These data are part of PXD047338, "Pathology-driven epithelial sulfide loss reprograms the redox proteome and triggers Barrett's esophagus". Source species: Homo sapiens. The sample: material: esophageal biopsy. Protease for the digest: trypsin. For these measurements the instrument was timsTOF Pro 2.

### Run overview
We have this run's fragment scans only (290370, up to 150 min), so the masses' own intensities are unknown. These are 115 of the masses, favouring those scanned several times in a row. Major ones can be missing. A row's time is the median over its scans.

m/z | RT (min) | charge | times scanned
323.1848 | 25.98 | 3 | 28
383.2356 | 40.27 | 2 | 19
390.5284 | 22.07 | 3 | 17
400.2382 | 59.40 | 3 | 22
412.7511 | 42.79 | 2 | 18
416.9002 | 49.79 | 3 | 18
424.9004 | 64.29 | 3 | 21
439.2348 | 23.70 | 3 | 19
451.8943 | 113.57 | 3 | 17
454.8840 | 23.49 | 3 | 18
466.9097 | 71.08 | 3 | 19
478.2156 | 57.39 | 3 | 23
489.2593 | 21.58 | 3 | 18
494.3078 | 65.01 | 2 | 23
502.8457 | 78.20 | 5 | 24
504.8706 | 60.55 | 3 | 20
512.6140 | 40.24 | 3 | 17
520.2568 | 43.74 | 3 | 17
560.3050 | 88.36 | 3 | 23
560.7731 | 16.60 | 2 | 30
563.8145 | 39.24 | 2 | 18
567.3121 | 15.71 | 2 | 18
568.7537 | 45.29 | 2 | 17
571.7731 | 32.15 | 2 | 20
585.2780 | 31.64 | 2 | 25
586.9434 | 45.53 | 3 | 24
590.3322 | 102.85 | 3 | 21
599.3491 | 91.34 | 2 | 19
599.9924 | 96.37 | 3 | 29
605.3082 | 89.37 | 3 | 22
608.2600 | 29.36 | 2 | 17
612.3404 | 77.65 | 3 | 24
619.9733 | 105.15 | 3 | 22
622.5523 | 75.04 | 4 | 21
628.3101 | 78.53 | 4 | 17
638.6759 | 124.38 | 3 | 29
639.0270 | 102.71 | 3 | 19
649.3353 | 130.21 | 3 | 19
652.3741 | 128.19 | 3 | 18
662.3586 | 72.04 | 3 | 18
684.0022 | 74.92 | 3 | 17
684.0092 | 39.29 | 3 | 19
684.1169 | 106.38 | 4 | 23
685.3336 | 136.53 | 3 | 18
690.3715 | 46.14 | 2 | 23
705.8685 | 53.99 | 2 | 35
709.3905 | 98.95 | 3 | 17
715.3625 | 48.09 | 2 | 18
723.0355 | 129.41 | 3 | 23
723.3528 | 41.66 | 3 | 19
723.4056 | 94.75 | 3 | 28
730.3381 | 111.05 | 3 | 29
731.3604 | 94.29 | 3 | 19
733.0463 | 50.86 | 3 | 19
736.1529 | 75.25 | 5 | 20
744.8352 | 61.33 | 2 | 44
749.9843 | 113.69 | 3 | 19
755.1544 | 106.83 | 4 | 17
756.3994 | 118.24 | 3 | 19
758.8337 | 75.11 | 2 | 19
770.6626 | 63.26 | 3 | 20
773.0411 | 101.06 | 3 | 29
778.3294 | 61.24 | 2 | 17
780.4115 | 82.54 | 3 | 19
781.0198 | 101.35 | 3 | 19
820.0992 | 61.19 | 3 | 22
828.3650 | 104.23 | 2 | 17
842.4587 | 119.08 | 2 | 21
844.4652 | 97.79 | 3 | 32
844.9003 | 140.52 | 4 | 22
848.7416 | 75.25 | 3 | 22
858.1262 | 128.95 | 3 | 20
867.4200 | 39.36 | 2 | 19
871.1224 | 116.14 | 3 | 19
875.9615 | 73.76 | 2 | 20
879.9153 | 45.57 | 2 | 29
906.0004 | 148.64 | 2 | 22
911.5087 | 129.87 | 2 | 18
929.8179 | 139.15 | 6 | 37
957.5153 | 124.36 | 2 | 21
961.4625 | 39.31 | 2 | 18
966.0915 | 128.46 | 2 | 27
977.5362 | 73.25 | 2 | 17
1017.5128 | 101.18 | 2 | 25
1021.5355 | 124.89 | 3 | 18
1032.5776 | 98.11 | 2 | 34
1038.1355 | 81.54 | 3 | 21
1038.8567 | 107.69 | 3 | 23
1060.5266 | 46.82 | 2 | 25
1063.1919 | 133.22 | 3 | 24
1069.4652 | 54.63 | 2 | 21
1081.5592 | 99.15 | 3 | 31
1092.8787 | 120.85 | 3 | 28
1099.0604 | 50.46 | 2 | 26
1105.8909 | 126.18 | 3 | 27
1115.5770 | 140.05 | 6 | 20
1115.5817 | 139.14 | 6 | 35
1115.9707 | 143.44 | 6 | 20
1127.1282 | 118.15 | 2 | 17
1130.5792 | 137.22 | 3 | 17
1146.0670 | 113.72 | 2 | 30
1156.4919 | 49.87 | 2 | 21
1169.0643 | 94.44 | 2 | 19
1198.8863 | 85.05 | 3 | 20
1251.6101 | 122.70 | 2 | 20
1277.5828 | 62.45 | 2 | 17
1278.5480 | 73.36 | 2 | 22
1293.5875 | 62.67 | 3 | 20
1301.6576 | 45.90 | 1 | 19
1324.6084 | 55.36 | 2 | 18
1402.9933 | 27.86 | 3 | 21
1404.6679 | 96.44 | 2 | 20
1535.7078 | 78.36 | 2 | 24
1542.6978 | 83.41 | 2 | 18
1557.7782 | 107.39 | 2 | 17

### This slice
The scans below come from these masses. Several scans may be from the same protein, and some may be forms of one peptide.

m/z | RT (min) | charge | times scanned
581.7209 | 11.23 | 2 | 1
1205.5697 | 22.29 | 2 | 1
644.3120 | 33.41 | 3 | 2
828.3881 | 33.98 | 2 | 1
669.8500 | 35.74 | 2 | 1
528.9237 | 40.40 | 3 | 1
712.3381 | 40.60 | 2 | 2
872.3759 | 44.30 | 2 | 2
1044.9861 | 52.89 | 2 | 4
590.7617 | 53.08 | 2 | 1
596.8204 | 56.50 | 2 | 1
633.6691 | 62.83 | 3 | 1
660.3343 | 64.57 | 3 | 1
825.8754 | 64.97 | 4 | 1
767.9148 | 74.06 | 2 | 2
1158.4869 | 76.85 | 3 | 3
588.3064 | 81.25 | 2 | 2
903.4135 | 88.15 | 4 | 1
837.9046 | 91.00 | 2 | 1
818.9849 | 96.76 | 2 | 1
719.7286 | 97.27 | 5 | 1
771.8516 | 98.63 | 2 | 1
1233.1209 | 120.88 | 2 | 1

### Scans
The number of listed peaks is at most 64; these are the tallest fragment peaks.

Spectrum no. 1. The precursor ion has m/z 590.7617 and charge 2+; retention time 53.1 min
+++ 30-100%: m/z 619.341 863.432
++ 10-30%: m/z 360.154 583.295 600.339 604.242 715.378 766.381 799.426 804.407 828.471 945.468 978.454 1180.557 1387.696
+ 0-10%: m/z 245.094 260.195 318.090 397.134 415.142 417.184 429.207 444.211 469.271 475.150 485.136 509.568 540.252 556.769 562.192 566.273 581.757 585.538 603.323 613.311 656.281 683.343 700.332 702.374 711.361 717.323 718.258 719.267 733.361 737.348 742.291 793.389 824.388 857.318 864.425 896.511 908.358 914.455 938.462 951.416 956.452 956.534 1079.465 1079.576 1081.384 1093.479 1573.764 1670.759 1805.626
Annotation:
ion	m/z
y(2) +IK	260.195
y(5) +PFD	619.341
y(6) +M[Oxidation]	766.381
y(7) +P	863.432
y(8) +D	978.454
y(9) +D	1093.479
b(3) +SDD	318.090
b(4) +P	415.142
y(6)-CH4SO	702.374
y(7)-CH4SO	799.426
y(8)-CH4SO	914.455
b(4)-H2O	397.134
precursor-H2O(2+)	581.757
internal PM[Oxidation]	245.094
internal PFD	360.154
internal DDPM[Oxidation]	475.150
internal PM[Oxidation]PFD	604.242
internal PM[Oxidation]PFDI	717.323
ID: SDDPM[Oxidation]PFDIK
Estimated probability: 0.99

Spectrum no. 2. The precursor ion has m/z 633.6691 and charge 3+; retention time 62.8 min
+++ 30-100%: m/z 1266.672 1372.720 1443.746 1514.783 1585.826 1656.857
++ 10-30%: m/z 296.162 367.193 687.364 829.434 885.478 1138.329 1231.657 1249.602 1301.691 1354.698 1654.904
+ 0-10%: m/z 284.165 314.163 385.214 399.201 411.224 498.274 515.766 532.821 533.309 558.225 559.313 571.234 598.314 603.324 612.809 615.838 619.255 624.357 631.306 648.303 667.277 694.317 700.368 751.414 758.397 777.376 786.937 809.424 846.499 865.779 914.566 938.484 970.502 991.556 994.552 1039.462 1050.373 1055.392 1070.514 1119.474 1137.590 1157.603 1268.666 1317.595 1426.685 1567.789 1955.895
Annotation:
ion	m/z
y(12)	1301.691
y(13) +A	1372.720
y(14) +A	1443.746
y(15) +A	1514.783
y(16) +A	1585.826
y(17) +A	1656.857
y(18)(2+) +L	885.478
b(4)	385.214
b(7) +AAA	598.314
y(13)-H2O	1354.698
y(16)-H2O	1567.789
b(3)-H2O	296.162
b(4)-H2O	367.193
ID: ELAAAAAAGGVSEEELVRR
Estimated probability: 0.90

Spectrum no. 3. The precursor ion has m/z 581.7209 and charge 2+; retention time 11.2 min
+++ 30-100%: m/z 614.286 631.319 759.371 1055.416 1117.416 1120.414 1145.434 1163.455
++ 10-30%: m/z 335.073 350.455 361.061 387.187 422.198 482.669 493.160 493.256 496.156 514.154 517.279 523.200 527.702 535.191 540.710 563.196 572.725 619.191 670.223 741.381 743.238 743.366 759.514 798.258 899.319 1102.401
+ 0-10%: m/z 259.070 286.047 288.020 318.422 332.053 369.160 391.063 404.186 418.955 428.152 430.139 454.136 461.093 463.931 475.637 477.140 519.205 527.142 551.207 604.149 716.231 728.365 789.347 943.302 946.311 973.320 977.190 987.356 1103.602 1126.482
Annotation: nothing assigned
ID: no reliable match

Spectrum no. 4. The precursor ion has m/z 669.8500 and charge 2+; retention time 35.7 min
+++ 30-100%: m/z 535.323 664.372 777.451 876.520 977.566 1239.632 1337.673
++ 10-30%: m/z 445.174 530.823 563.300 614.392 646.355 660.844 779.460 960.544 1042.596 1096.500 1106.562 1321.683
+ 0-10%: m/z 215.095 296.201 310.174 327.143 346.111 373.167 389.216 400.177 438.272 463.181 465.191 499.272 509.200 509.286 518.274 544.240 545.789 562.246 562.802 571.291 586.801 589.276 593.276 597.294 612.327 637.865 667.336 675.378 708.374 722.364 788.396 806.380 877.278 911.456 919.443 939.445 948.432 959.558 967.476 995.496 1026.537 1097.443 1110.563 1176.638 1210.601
Annotation:
ion	m/z
y(3) +YKK	438.272
y(4) +P	535.323
y(5) +E	664.372
y(6) +I	777.451
y(7) +V	876.520
y(8) +T	977.566
y(9)(2+) +M[Oxidation]	562.802
y(10) +D	1239.632
b(4)	463.181
b(5) +V	562.246
y(5)-H2O	646.355
y(8)-H2O	959.558
y(8)-NH3	960.544
b(4)-H2O	445.174
b(5)-H2O	544.240
precursor-H2O(2+)	660.844
internal PYK	389.216
ID: VDM[Oxidation]TVIEPYKK
Estimated probability: 0.99

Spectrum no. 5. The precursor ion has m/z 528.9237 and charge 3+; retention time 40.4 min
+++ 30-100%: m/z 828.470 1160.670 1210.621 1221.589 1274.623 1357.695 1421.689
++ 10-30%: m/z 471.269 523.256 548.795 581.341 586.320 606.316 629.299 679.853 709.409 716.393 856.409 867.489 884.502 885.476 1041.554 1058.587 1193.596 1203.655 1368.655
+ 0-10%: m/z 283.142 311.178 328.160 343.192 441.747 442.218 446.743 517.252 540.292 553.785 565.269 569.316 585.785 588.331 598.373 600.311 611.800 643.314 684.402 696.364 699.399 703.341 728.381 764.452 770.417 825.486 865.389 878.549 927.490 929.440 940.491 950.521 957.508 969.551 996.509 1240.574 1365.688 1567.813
Annotation:
ion	m/z
y(5)	598.373
y(8) +SAQ	884.502
y(11) +NEM[Oxidation]	1274.623
y(12) +F	1421.689
y(5)-NH3	581.341
y(6)-NH3	709.409
y(8)-NH3	867.489
y(11)-CH4SO	1210.621
y(11)-NH3(2+)	629.299
y(12)-CH4SO	1357.695
a(2)	283.142
precursor-NH3(3+)	523.256
ID: YFNEM[Oxidation]SAQGLRPR
Estimated probability: 0.90

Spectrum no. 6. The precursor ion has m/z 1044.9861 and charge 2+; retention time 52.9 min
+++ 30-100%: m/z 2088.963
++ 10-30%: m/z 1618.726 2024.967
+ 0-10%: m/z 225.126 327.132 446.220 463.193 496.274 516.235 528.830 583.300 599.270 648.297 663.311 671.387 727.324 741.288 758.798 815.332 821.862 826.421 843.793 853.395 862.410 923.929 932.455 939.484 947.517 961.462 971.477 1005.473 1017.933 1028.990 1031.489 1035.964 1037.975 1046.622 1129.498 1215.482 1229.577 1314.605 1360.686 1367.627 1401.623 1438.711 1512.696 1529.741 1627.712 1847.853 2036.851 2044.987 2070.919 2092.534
Annotation:
ion	m/z
y(12)	1314.605
y(17)(2+)	923.929
b(8)	862.410
b(9) +V	961.462
y(14)-NH3	1512.696
b(2)-H2O	225.126
b(5)-CH4SO	496.274
b(10)-NH3	1031.489
precursor-H2O(2+)	1035.964
precursor	2088.963
ID: LEGM[Oxidation]LSQSVSSQYNM[Oxidation]AGVR
Estimated probability: 0.60
Runners-up: something unlisted (prob. 0.40)

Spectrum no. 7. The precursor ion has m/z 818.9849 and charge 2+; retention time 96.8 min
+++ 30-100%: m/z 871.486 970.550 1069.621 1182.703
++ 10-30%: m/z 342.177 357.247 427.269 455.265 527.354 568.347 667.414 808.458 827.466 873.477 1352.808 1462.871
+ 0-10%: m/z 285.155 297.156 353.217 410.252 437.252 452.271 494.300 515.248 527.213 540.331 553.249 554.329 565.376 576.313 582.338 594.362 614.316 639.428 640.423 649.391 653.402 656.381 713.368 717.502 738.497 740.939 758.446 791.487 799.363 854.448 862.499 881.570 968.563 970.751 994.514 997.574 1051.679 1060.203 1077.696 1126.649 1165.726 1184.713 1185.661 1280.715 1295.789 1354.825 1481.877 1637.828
Annotation:
ion	m/z
y(3) +PIK	357.247
y(5) +GI	527.354
y(8) +NTE	871.486
y(9) +V	970.550
y(10) +V	1069.621
y(11) +I	1182.703
y(12) +I	1295.789
y(13) +G	1352.808
y(14)(2+) +Q	740.939
b(3) +GVQ	285.155
b(4) +G	342.177
b(5) +I	455.265
b(6) +I	568.347
b(7) +V	667.414
b(13)	1280.715
y(8)-NH3	854.448
y(14)-H2O	1462.871
b(5)-H2O	437.252
ID: GVQGIIVVNTEGIPIK
Estimated probability: 0.99

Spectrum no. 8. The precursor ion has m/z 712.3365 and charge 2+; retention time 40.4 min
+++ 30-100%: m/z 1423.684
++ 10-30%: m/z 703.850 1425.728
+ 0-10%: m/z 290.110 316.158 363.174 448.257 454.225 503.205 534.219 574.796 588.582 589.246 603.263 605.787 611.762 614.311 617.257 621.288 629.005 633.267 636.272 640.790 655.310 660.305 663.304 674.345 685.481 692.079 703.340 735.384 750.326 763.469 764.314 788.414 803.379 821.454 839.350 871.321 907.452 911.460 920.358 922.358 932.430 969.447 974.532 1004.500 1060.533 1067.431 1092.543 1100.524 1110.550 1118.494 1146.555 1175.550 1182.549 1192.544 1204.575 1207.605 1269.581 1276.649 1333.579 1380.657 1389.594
Annotation:
ion	m/z
y(4)	448.257
y(6) +PE	674.345
y(7) +E	803.379
y(8) +E	932.430
y(9) +K	1060.533
y(10) +F	1207.605
b(5)	621.288
b(6) +E	750.326
precursor-H2O(2+)	703.340
ID: TDFKEEPEPGFK
Estimated probability: 0.90

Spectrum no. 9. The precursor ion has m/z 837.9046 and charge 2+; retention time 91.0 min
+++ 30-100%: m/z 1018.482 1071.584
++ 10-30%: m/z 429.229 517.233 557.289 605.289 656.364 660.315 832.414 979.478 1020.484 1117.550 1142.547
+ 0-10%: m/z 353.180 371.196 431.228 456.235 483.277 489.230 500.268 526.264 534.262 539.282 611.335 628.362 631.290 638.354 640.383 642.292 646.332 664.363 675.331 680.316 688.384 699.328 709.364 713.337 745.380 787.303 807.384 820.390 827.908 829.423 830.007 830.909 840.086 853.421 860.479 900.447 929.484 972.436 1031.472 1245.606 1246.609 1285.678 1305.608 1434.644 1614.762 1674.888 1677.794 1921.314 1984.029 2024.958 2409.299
Annotation:
ion	m/z
y(6)	660.315
y(7) +F	807.384
y(9) +PN	1018.482
y(10) +V	1117.550
y(11) +Q	1245.606
b(4)	429.229
b(5) +Q	557.289
b(6) +V	656.364
b(5)-H2O	539.282
b(6)-H2O	638.354
a(6)	628.362
y(11) M+1	1246.609
ID: SLDIQVPNFPADETK via the M+1 peak
Estimated probability: 0.65
Runners-up: something unlisted (prob. 0.35)

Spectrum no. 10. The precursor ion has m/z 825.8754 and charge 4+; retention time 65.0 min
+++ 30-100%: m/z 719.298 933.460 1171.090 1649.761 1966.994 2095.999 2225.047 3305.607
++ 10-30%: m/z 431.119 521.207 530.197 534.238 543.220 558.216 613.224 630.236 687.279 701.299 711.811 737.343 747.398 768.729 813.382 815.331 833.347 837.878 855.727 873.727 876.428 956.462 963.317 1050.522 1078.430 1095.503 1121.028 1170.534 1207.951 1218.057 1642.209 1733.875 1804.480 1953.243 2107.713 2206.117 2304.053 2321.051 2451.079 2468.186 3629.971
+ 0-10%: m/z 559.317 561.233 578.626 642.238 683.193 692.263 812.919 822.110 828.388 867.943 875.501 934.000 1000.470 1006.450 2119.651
Annotation:
ion	m/z
y(7)	875.501
y(9)(2+) +LE	559.317
y(12)(2+) +TFQ	747.398
y(15)(2+) +DQE	933.460
y(16) +T	1966.994
y(17) +E	2095.999
y(18) +E	2225.047
y(19)(2+) +D	1170.534
y(20) +Q	2468.186
b(5)	561.233
b(7) +SA	719.298
b(8) +N	833.347
y(14)-NH3	1733.875
y(20)-NH3	2451.079
b(4)-NH3	431.119
b(5)-H2O	543.220
b(7)-H2O	701.299
b(8)-H2O	815.331
ID: QGM[Oxidation]DLSANQDEETDQETFQLEIDRDTKK
Estimated probability: 0.90

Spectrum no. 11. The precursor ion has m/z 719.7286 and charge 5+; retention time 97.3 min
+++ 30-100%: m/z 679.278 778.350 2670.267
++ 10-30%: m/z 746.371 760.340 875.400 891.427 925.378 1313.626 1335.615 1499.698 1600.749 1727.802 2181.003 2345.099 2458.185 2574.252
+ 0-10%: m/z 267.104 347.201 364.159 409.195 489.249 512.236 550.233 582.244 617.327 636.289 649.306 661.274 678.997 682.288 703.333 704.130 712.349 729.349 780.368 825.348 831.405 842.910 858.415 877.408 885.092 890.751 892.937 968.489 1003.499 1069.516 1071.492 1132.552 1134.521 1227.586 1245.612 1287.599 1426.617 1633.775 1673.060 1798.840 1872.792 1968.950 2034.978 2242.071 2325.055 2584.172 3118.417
Annotation:
ion	m/z
y(6)	617.327
y(7) +E	746.371
y(8) +E	875.400
y(9) +K	1003.499
y(10) +E	1132.552
y(11) +I	1245.612
y(14) +PEE	1600.749
y(15)(2+) +D	858.415
y(17) +YR	2034.978
y(17)(3+)	678.997
y(19) +YF	2345.099
y(20) +L	2458.185
y(22) +PD	2670.267
y(22)(2+)	1335.615
y(22)(3+)	890.751
b(2) +EH	267.104
b(3) +P	364.159
b(4) +W	550.233
b(5) +E	679.278
b(6) +V	778.350
b(7) +M[Oxidation]	925.378
y(7)-NH3	729.349
b(5)-H2O	661.274
b(6)-H2O	760.340
ID: EHPWEVM[Oxidation]PDLYFYRDPEEIEKEEQAAAEK
Estimated probability: 0.99

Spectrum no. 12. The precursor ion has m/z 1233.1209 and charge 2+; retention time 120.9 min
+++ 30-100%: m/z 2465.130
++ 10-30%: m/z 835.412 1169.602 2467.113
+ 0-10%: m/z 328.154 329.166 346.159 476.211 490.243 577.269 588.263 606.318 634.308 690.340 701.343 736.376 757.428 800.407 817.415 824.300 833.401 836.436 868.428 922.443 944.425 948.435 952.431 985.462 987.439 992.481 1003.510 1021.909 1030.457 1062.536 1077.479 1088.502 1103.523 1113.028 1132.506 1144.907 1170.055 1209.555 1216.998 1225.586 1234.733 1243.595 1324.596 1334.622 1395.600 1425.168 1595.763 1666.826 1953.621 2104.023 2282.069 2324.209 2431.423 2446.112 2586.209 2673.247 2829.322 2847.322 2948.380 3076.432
Annotation:
ion	m/z
y(3) +PTE	346.159
y(5) +QN	588.263
y(6) +I	701.343
y(7) +V	800.407
b(14)(2+)	833.401
b(17)(2+) +VIQ	1003.510
y(3)-H2O	328.154
ID: NEIM[Oxidation]VAPDKDYFLIVIQNPTE
Estimated probability: 0.90

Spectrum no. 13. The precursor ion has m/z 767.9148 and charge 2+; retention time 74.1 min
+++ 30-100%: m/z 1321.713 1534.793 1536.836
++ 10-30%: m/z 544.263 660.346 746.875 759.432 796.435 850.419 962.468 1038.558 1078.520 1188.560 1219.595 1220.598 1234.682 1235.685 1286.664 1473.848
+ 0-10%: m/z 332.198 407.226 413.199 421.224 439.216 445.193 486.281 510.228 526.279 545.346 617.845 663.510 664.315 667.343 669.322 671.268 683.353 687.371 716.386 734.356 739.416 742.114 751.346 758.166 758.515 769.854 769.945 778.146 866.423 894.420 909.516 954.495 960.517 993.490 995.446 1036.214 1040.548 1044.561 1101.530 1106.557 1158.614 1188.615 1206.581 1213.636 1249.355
Annotation:
ion	m/z
y(7)	796.435
y(8) +L	909.516
y(9) +E	1038.558
y(11) +PV	1234.682
y(11)(2+)	617.845
y(12) +S	1321.713
b(10)	1040.548
y(11) M+1	1235.685
ID: NVSPVELPFGGYKK
Estimated probability: 0.85
Runners-up: something unlisted (prob. 0.15)

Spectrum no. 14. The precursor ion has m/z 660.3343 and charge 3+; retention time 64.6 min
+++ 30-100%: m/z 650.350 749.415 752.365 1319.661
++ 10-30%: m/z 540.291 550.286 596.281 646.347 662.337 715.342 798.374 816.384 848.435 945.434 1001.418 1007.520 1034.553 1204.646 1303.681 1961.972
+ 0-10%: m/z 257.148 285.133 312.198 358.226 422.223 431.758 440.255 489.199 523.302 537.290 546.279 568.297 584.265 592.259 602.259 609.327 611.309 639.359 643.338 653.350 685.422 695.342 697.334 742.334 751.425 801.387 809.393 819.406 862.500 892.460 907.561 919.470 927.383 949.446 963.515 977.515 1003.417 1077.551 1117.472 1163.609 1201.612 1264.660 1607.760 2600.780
Annotation:
ion	m/z
y(5)	650.350
y(6) +V	749.415
y(7) +L	862.500
y(7)(2+)	431.758
y(8) +D	977.515
y(9) +G	1034.553
y(10) +E	1163.609
y(11) +T	1264.660
y(16)(3+)	611.309
b(2) +FH	285.133
b(5) +SET	602.259
b(6) +L	715.342
b(7) +T	816.384
b(8) +E	945.434
b(10) +GD	1117.472
y(6)-CH4SO	685.422
b(6)-H2O	697.334
b(7)-H2O	798.374
ID: FHSETLTEGDLVDLM[Oxidation]KK
Estimated probability: 0.99

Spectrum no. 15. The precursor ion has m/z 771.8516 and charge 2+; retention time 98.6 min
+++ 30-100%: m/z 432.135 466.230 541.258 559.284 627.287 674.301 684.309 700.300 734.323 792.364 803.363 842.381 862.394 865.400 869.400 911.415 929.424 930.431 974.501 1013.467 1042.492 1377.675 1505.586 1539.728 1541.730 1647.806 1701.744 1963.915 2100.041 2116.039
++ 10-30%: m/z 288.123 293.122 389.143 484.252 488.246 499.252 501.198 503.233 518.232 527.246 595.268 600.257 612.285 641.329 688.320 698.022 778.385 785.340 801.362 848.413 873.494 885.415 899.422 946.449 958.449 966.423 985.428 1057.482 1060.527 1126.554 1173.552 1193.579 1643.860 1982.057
Annotation:
ion	m/z
y(3) +W[Trp->Kynurenin]EY	501.198
y(7)	869.400
b(7)	674.301
b(9) +PA	842.381
b(10) +S	929.424
b(11) +L	1042.492
y(8)-H2O	966.423
b(6)-H2O	541.258
b(10)-H2O	911.415
ID: ASAETVDPASLW[Trp->Kynurenin]EY
Estimated probability: 0.40
Runners-up: something unlisted (prob. 0.60)

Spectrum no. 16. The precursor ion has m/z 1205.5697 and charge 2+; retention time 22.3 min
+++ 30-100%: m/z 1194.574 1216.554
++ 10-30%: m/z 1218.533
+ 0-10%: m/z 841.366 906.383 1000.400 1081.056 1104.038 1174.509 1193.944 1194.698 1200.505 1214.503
Annotation:
ion	m/z
y(9)	1194.574
b(10)	1216.554
ID: EMEGELEVIWESTFRENRR
Estimated probability: 0.60
Runners-up: something unlisted (prob. 0.40)

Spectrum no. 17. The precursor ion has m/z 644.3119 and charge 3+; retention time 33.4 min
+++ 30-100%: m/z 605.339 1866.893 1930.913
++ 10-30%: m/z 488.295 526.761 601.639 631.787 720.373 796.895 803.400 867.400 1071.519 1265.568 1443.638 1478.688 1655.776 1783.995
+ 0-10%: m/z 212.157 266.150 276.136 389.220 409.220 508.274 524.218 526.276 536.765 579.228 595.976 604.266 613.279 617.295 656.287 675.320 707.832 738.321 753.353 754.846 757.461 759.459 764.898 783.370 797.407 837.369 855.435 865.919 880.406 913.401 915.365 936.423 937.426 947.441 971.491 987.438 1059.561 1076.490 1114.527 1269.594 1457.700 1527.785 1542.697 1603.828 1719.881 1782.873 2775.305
Annotation:
ion	m/z
y(3) +AYR	409.220
y(5) +PV	605.339
y(6) +D	720.373
y(7) +M[Oxidation]	867.400
y(9)(2+) +GK	526.761
b(8)	936.423
y(7)-CH4SO	803.400
y(15)-NH3	1782.873
precursor	1930.913
ID: MKLVM[Dioxidation]EDGKM[Oxidation]DPVAYR
Estimated probability: 0.25
Runners-up: M[Dioxidation]KLVMEDGKM[Oxidation]DPVAYR (prob. 0.15); something unlisted (prob. 0.60)
Too few site-determining ions to place the modification firmly.

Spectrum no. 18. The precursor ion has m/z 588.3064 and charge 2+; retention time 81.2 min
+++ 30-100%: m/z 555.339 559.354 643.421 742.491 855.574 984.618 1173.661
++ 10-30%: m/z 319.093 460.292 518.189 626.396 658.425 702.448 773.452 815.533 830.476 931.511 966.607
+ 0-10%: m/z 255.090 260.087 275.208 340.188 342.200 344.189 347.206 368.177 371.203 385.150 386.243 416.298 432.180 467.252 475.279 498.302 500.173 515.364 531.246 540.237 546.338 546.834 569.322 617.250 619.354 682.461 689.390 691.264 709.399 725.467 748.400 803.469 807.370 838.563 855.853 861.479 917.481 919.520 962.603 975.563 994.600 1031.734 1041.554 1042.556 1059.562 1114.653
Annotation:
ion	m/z
y(3) +TAR	347.206
y(4) +L	460.292
y(5) +V	559.354
y(6) +V	658.425
y(7) +D	773.452
y(8) +G	830.476
b(5)	518.189
b(6) +V	617.250
b(4)-H2O	385.150
b(5)-H2O	500.173
ID: [Gln->pyro-Glu]-QFSGDVVLTAR
Estimated probability: 0.99

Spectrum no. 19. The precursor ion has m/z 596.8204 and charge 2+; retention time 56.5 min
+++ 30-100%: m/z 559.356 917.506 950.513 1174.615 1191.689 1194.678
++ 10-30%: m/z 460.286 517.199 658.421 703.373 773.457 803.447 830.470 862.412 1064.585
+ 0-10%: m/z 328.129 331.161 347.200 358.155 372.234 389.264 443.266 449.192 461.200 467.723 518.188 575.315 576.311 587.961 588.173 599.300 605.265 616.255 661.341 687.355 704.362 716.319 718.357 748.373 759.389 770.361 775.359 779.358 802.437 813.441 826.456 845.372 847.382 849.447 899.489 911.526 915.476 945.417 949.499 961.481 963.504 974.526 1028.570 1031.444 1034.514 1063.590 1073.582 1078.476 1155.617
Against scan 18, this peptide measures about 17.03 Da heavier. The peaks in common include scan 18's y(3), y(4), y(5), y(6), y(7) and y(8).
Annotation:
ion	m/z
y(3) +TAR	347.200
y(4) +L	460.286
y(5) +V	559.356
y(6) +V	658.421
y(7) +D	773.457
y(8) +G	830.470
y(9) +S	917.506
y(10) +F	1064.585
y(4)-NH3	443.266
y(8)-NH3	813.441
y(9)-H2O	899.489
b(5)-H2O	517.199
b(5)-NH3	518.188
b(7)-NH3	716.319
ID: QFSGDVVLTAR
Estimated probability: 0.99

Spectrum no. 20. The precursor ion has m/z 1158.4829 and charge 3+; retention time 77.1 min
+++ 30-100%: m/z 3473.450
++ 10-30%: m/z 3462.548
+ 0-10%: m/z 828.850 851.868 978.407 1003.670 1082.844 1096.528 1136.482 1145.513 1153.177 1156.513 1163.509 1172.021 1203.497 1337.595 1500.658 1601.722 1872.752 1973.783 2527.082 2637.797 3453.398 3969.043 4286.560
Annotation:
ion	m/z
y(11)	1203.497
y(14) +PTV	1500.658
y(15) +T	1601.722
y(16)(2+) +T	851.868
b(14)(2+)	828.850
b(16) +DT	1872.752
b(17) +T	1973.783
b(23)	2527.082
b(24)(2+) +F	1337.595
b(17)-H2O(2+)	978.407
precursor	3473.450
ID: TEDSIRDYEDGM[Oxidation]EVDTTPTVAGQFEDADVDH
Estimated probability: 0.60
Runners-up: something unlisted (prob. 0.40)

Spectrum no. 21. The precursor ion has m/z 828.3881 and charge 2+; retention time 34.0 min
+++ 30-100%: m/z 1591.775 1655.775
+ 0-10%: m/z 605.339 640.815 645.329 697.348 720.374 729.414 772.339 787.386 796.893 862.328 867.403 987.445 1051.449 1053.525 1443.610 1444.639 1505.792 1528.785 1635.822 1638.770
Annotation:
ion	m/z
y(5)	605.339
y(6) +D	720.374
y(7) +M[Oxidation]	867.403
y(12)	1443.610
b(9)	1051.449
b(9)-CH4SO	987.445
precursor	1655.775
ID: LVM[Oxidation]EDGKM[Oxidation]DPVAYR
Estimated probability: 0.90

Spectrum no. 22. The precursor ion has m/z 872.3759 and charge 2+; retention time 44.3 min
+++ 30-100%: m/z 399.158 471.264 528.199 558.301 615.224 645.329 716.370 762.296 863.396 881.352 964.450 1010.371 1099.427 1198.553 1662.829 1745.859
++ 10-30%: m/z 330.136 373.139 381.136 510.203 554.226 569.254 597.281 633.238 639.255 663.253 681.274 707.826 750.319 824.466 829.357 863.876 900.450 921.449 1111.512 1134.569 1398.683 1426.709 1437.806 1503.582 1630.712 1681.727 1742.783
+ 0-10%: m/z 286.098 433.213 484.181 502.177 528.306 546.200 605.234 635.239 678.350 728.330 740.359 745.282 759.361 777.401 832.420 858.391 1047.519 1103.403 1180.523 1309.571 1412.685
Annotation:
ion	m/z
y(4)	471.264
y(5) +S	558.301
y(6) +S	645.329
y(7) +A	716.370
y(8) +M[Oxidation]	863.396
y(9) +T	964.450
y(10) +F	1111.512
y(11) +S	1198.553
y(13)(2+) +SE	707.826
y(15) +ES	1630.712
b(3) +[Acetyl]-AES	330.136
b(5) +SE	546.200
b(6) +S	633.238
b(8) +FT	881.352
b(10) +M[Oxidation]A	1099.427
y(9)-CH4SO	900.450
y(10)-CH4SO	1047.519
y(11)-H2O	1180.523
y(12)-H2O	1309.571
b(4)-H2O	399.158
b(5)-H2O	528.199
b(6)-H2O	615.224
b(7)-H2O	762.296
b(9)-H2O	1010.371
precursor-NH3(2+)	863.876
ID: [Acetyl]-AESSESFTM[Oxidation]ASSPAQR
Estimated probability: 0.99

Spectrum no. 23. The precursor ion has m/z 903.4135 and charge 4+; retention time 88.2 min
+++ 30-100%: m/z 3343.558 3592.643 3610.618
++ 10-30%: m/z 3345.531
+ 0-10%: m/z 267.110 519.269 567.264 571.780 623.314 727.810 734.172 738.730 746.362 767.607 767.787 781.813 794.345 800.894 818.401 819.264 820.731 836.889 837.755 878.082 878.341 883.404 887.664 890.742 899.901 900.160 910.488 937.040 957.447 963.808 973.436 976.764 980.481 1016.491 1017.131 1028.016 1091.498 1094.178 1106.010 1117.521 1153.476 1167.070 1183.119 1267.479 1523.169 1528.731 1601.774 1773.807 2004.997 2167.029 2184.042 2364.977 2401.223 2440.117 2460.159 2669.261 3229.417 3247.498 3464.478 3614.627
Annotation:
ion	m/z
y(7)	746.362
y(11)(2+)	623.314
y(14)(2+) +PEE	800.894
y(18)(2+)	1091.498
y(22)(3+)	890.742
y(25)(2+) +EVM[Oxidation]	1523.169
y(26) +W[Oxidation]	3247.498
y(27)(4+) +P	836.889
b(2) +EH	267.110
b(6)	794.345
b(9) +M[Oxidation]PD	1153.476
b(28)	3464.478
y(20)-H2O	2440.117
y(26)-H2O	3229.417
precursor	3610.618
ID: EHPW[Oxidation]EVM[Oxidation]PDLYFYRDPEEIEKEEQAAAEK
Estimated probability: 0.30
Runners-up: EHP[Oxidation]WEVM[Oxidation]PDLYFYRDPEEIEKEEQAAAEK (prob. 0.05); something unlisted (prob. 0.65)
Too few site-determining ions to place the modification firmly.

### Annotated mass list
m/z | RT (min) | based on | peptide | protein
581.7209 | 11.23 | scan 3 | not assigned | -
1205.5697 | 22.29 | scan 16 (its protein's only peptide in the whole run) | EMEGELEVIWESTFRENRR (uncertain) | CEP89, if the peptide is right (rests on one peptide)
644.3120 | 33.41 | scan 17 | MKLVM[Dioxidation]EDGKM[Oxidation]DPVAYR (only a guess) | QARS1, if the peptide is right
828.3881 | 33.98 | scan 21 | LVM[Oxidation]EDGKM[Oxidation]DPVAYR | QARS1
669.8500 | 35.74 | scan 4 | VDM[Oxidation]TVIEPYKK | BNIPL
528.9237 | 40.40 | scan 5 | YFNEM[Oxidation]SAQGLRPR | CCDC6
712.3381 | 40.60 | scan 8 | TDFKEEPEPGFK | QARS1
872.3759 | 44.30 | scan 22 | [Acetyl]-AESSESFTM[Oxidation]ASSPAQR | MCM2
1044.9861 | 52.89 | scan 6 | LEGM[Oxidation]LSQSVSSQYNM[Oxidation]AGVR (uncertain) | CLNS1A, if the peptide is right
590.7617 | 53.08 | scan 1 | SDDPM[Oxidation]PFDIK | CBR3
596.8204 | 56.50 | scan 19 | QFSGDVVLTAR | CBR3
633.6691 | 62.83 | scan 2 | ELAAAAAAGGVSEEELVRR | TNFAIP2
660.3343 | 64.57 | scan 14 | FHSETLTEGDLVDLM[Oxidation]KK | CBR3
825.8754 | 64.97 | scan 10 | QGM[Oxidation]DLSANQDEETDQETFQLEIDRDTKK | FSCN1
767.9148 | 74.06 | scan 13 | NVSPVELPFGGYKK | ALDH9A1
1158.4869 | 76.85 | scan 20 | TEDSIRDYEDGM[Oxidation]EVDTTPTVAGQFEDADVDH (uncertain) | CLNS1A, if the peptide is right
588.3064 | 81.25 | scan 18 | [Gln->pyro-Glu]-QFSGDVVLTAR | CBR3
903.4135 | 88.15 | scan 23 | EHPW[Oxidation]EVM[Oxidation]PDLYFYRDPEEIEKEEQAAAEK (only a guess) | RPSA (or a close relative), if the peptide is right
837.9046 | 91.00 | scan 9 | SLDIQVPNFPADETK via the M+1 peak (uncertain) | QARS1, if the peptide is right
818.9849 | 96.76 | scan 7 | GVQGIIVVNTEGIPIK | DYNLRB1
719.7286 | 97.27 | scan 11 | EHPWEVM[Oxidation]PDLYFYRDPEEIEKEEQAAAEK | RPSA (or a close relative)
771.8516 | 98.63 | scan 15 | ASAETVDPASLW[Trp->Kynurenin]EY (only a guess) | FSCN1, if the peptide is right
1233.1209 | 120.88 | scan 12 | NEIM[Oxidation]VAPDKDYFLIVIQNPTE | DYNLRB1

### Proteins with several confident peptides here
- Scans 1, 14, 18 and 19: 3 peptides of Carbonyl reductase [NADPH] 3 (CBR3, O75828). These scans cover residues 28-38, 97-106 and 158-174 of its 277 residues.
- Scans 7 and 12: 2 peptides of Dynein light chain roadblock-type 1 (DYNLRB1, Q9NP97). These scans cover residues 16-31 and 76-96 of its 96 residues.
- Scans 8 and 21: 2 peptides of Glutamine--tRNA ligase (QARS1, P47897). These scans cover residues 406-419 and 617-628 of its 775 residues. Scans 9 and 17 may belong here too.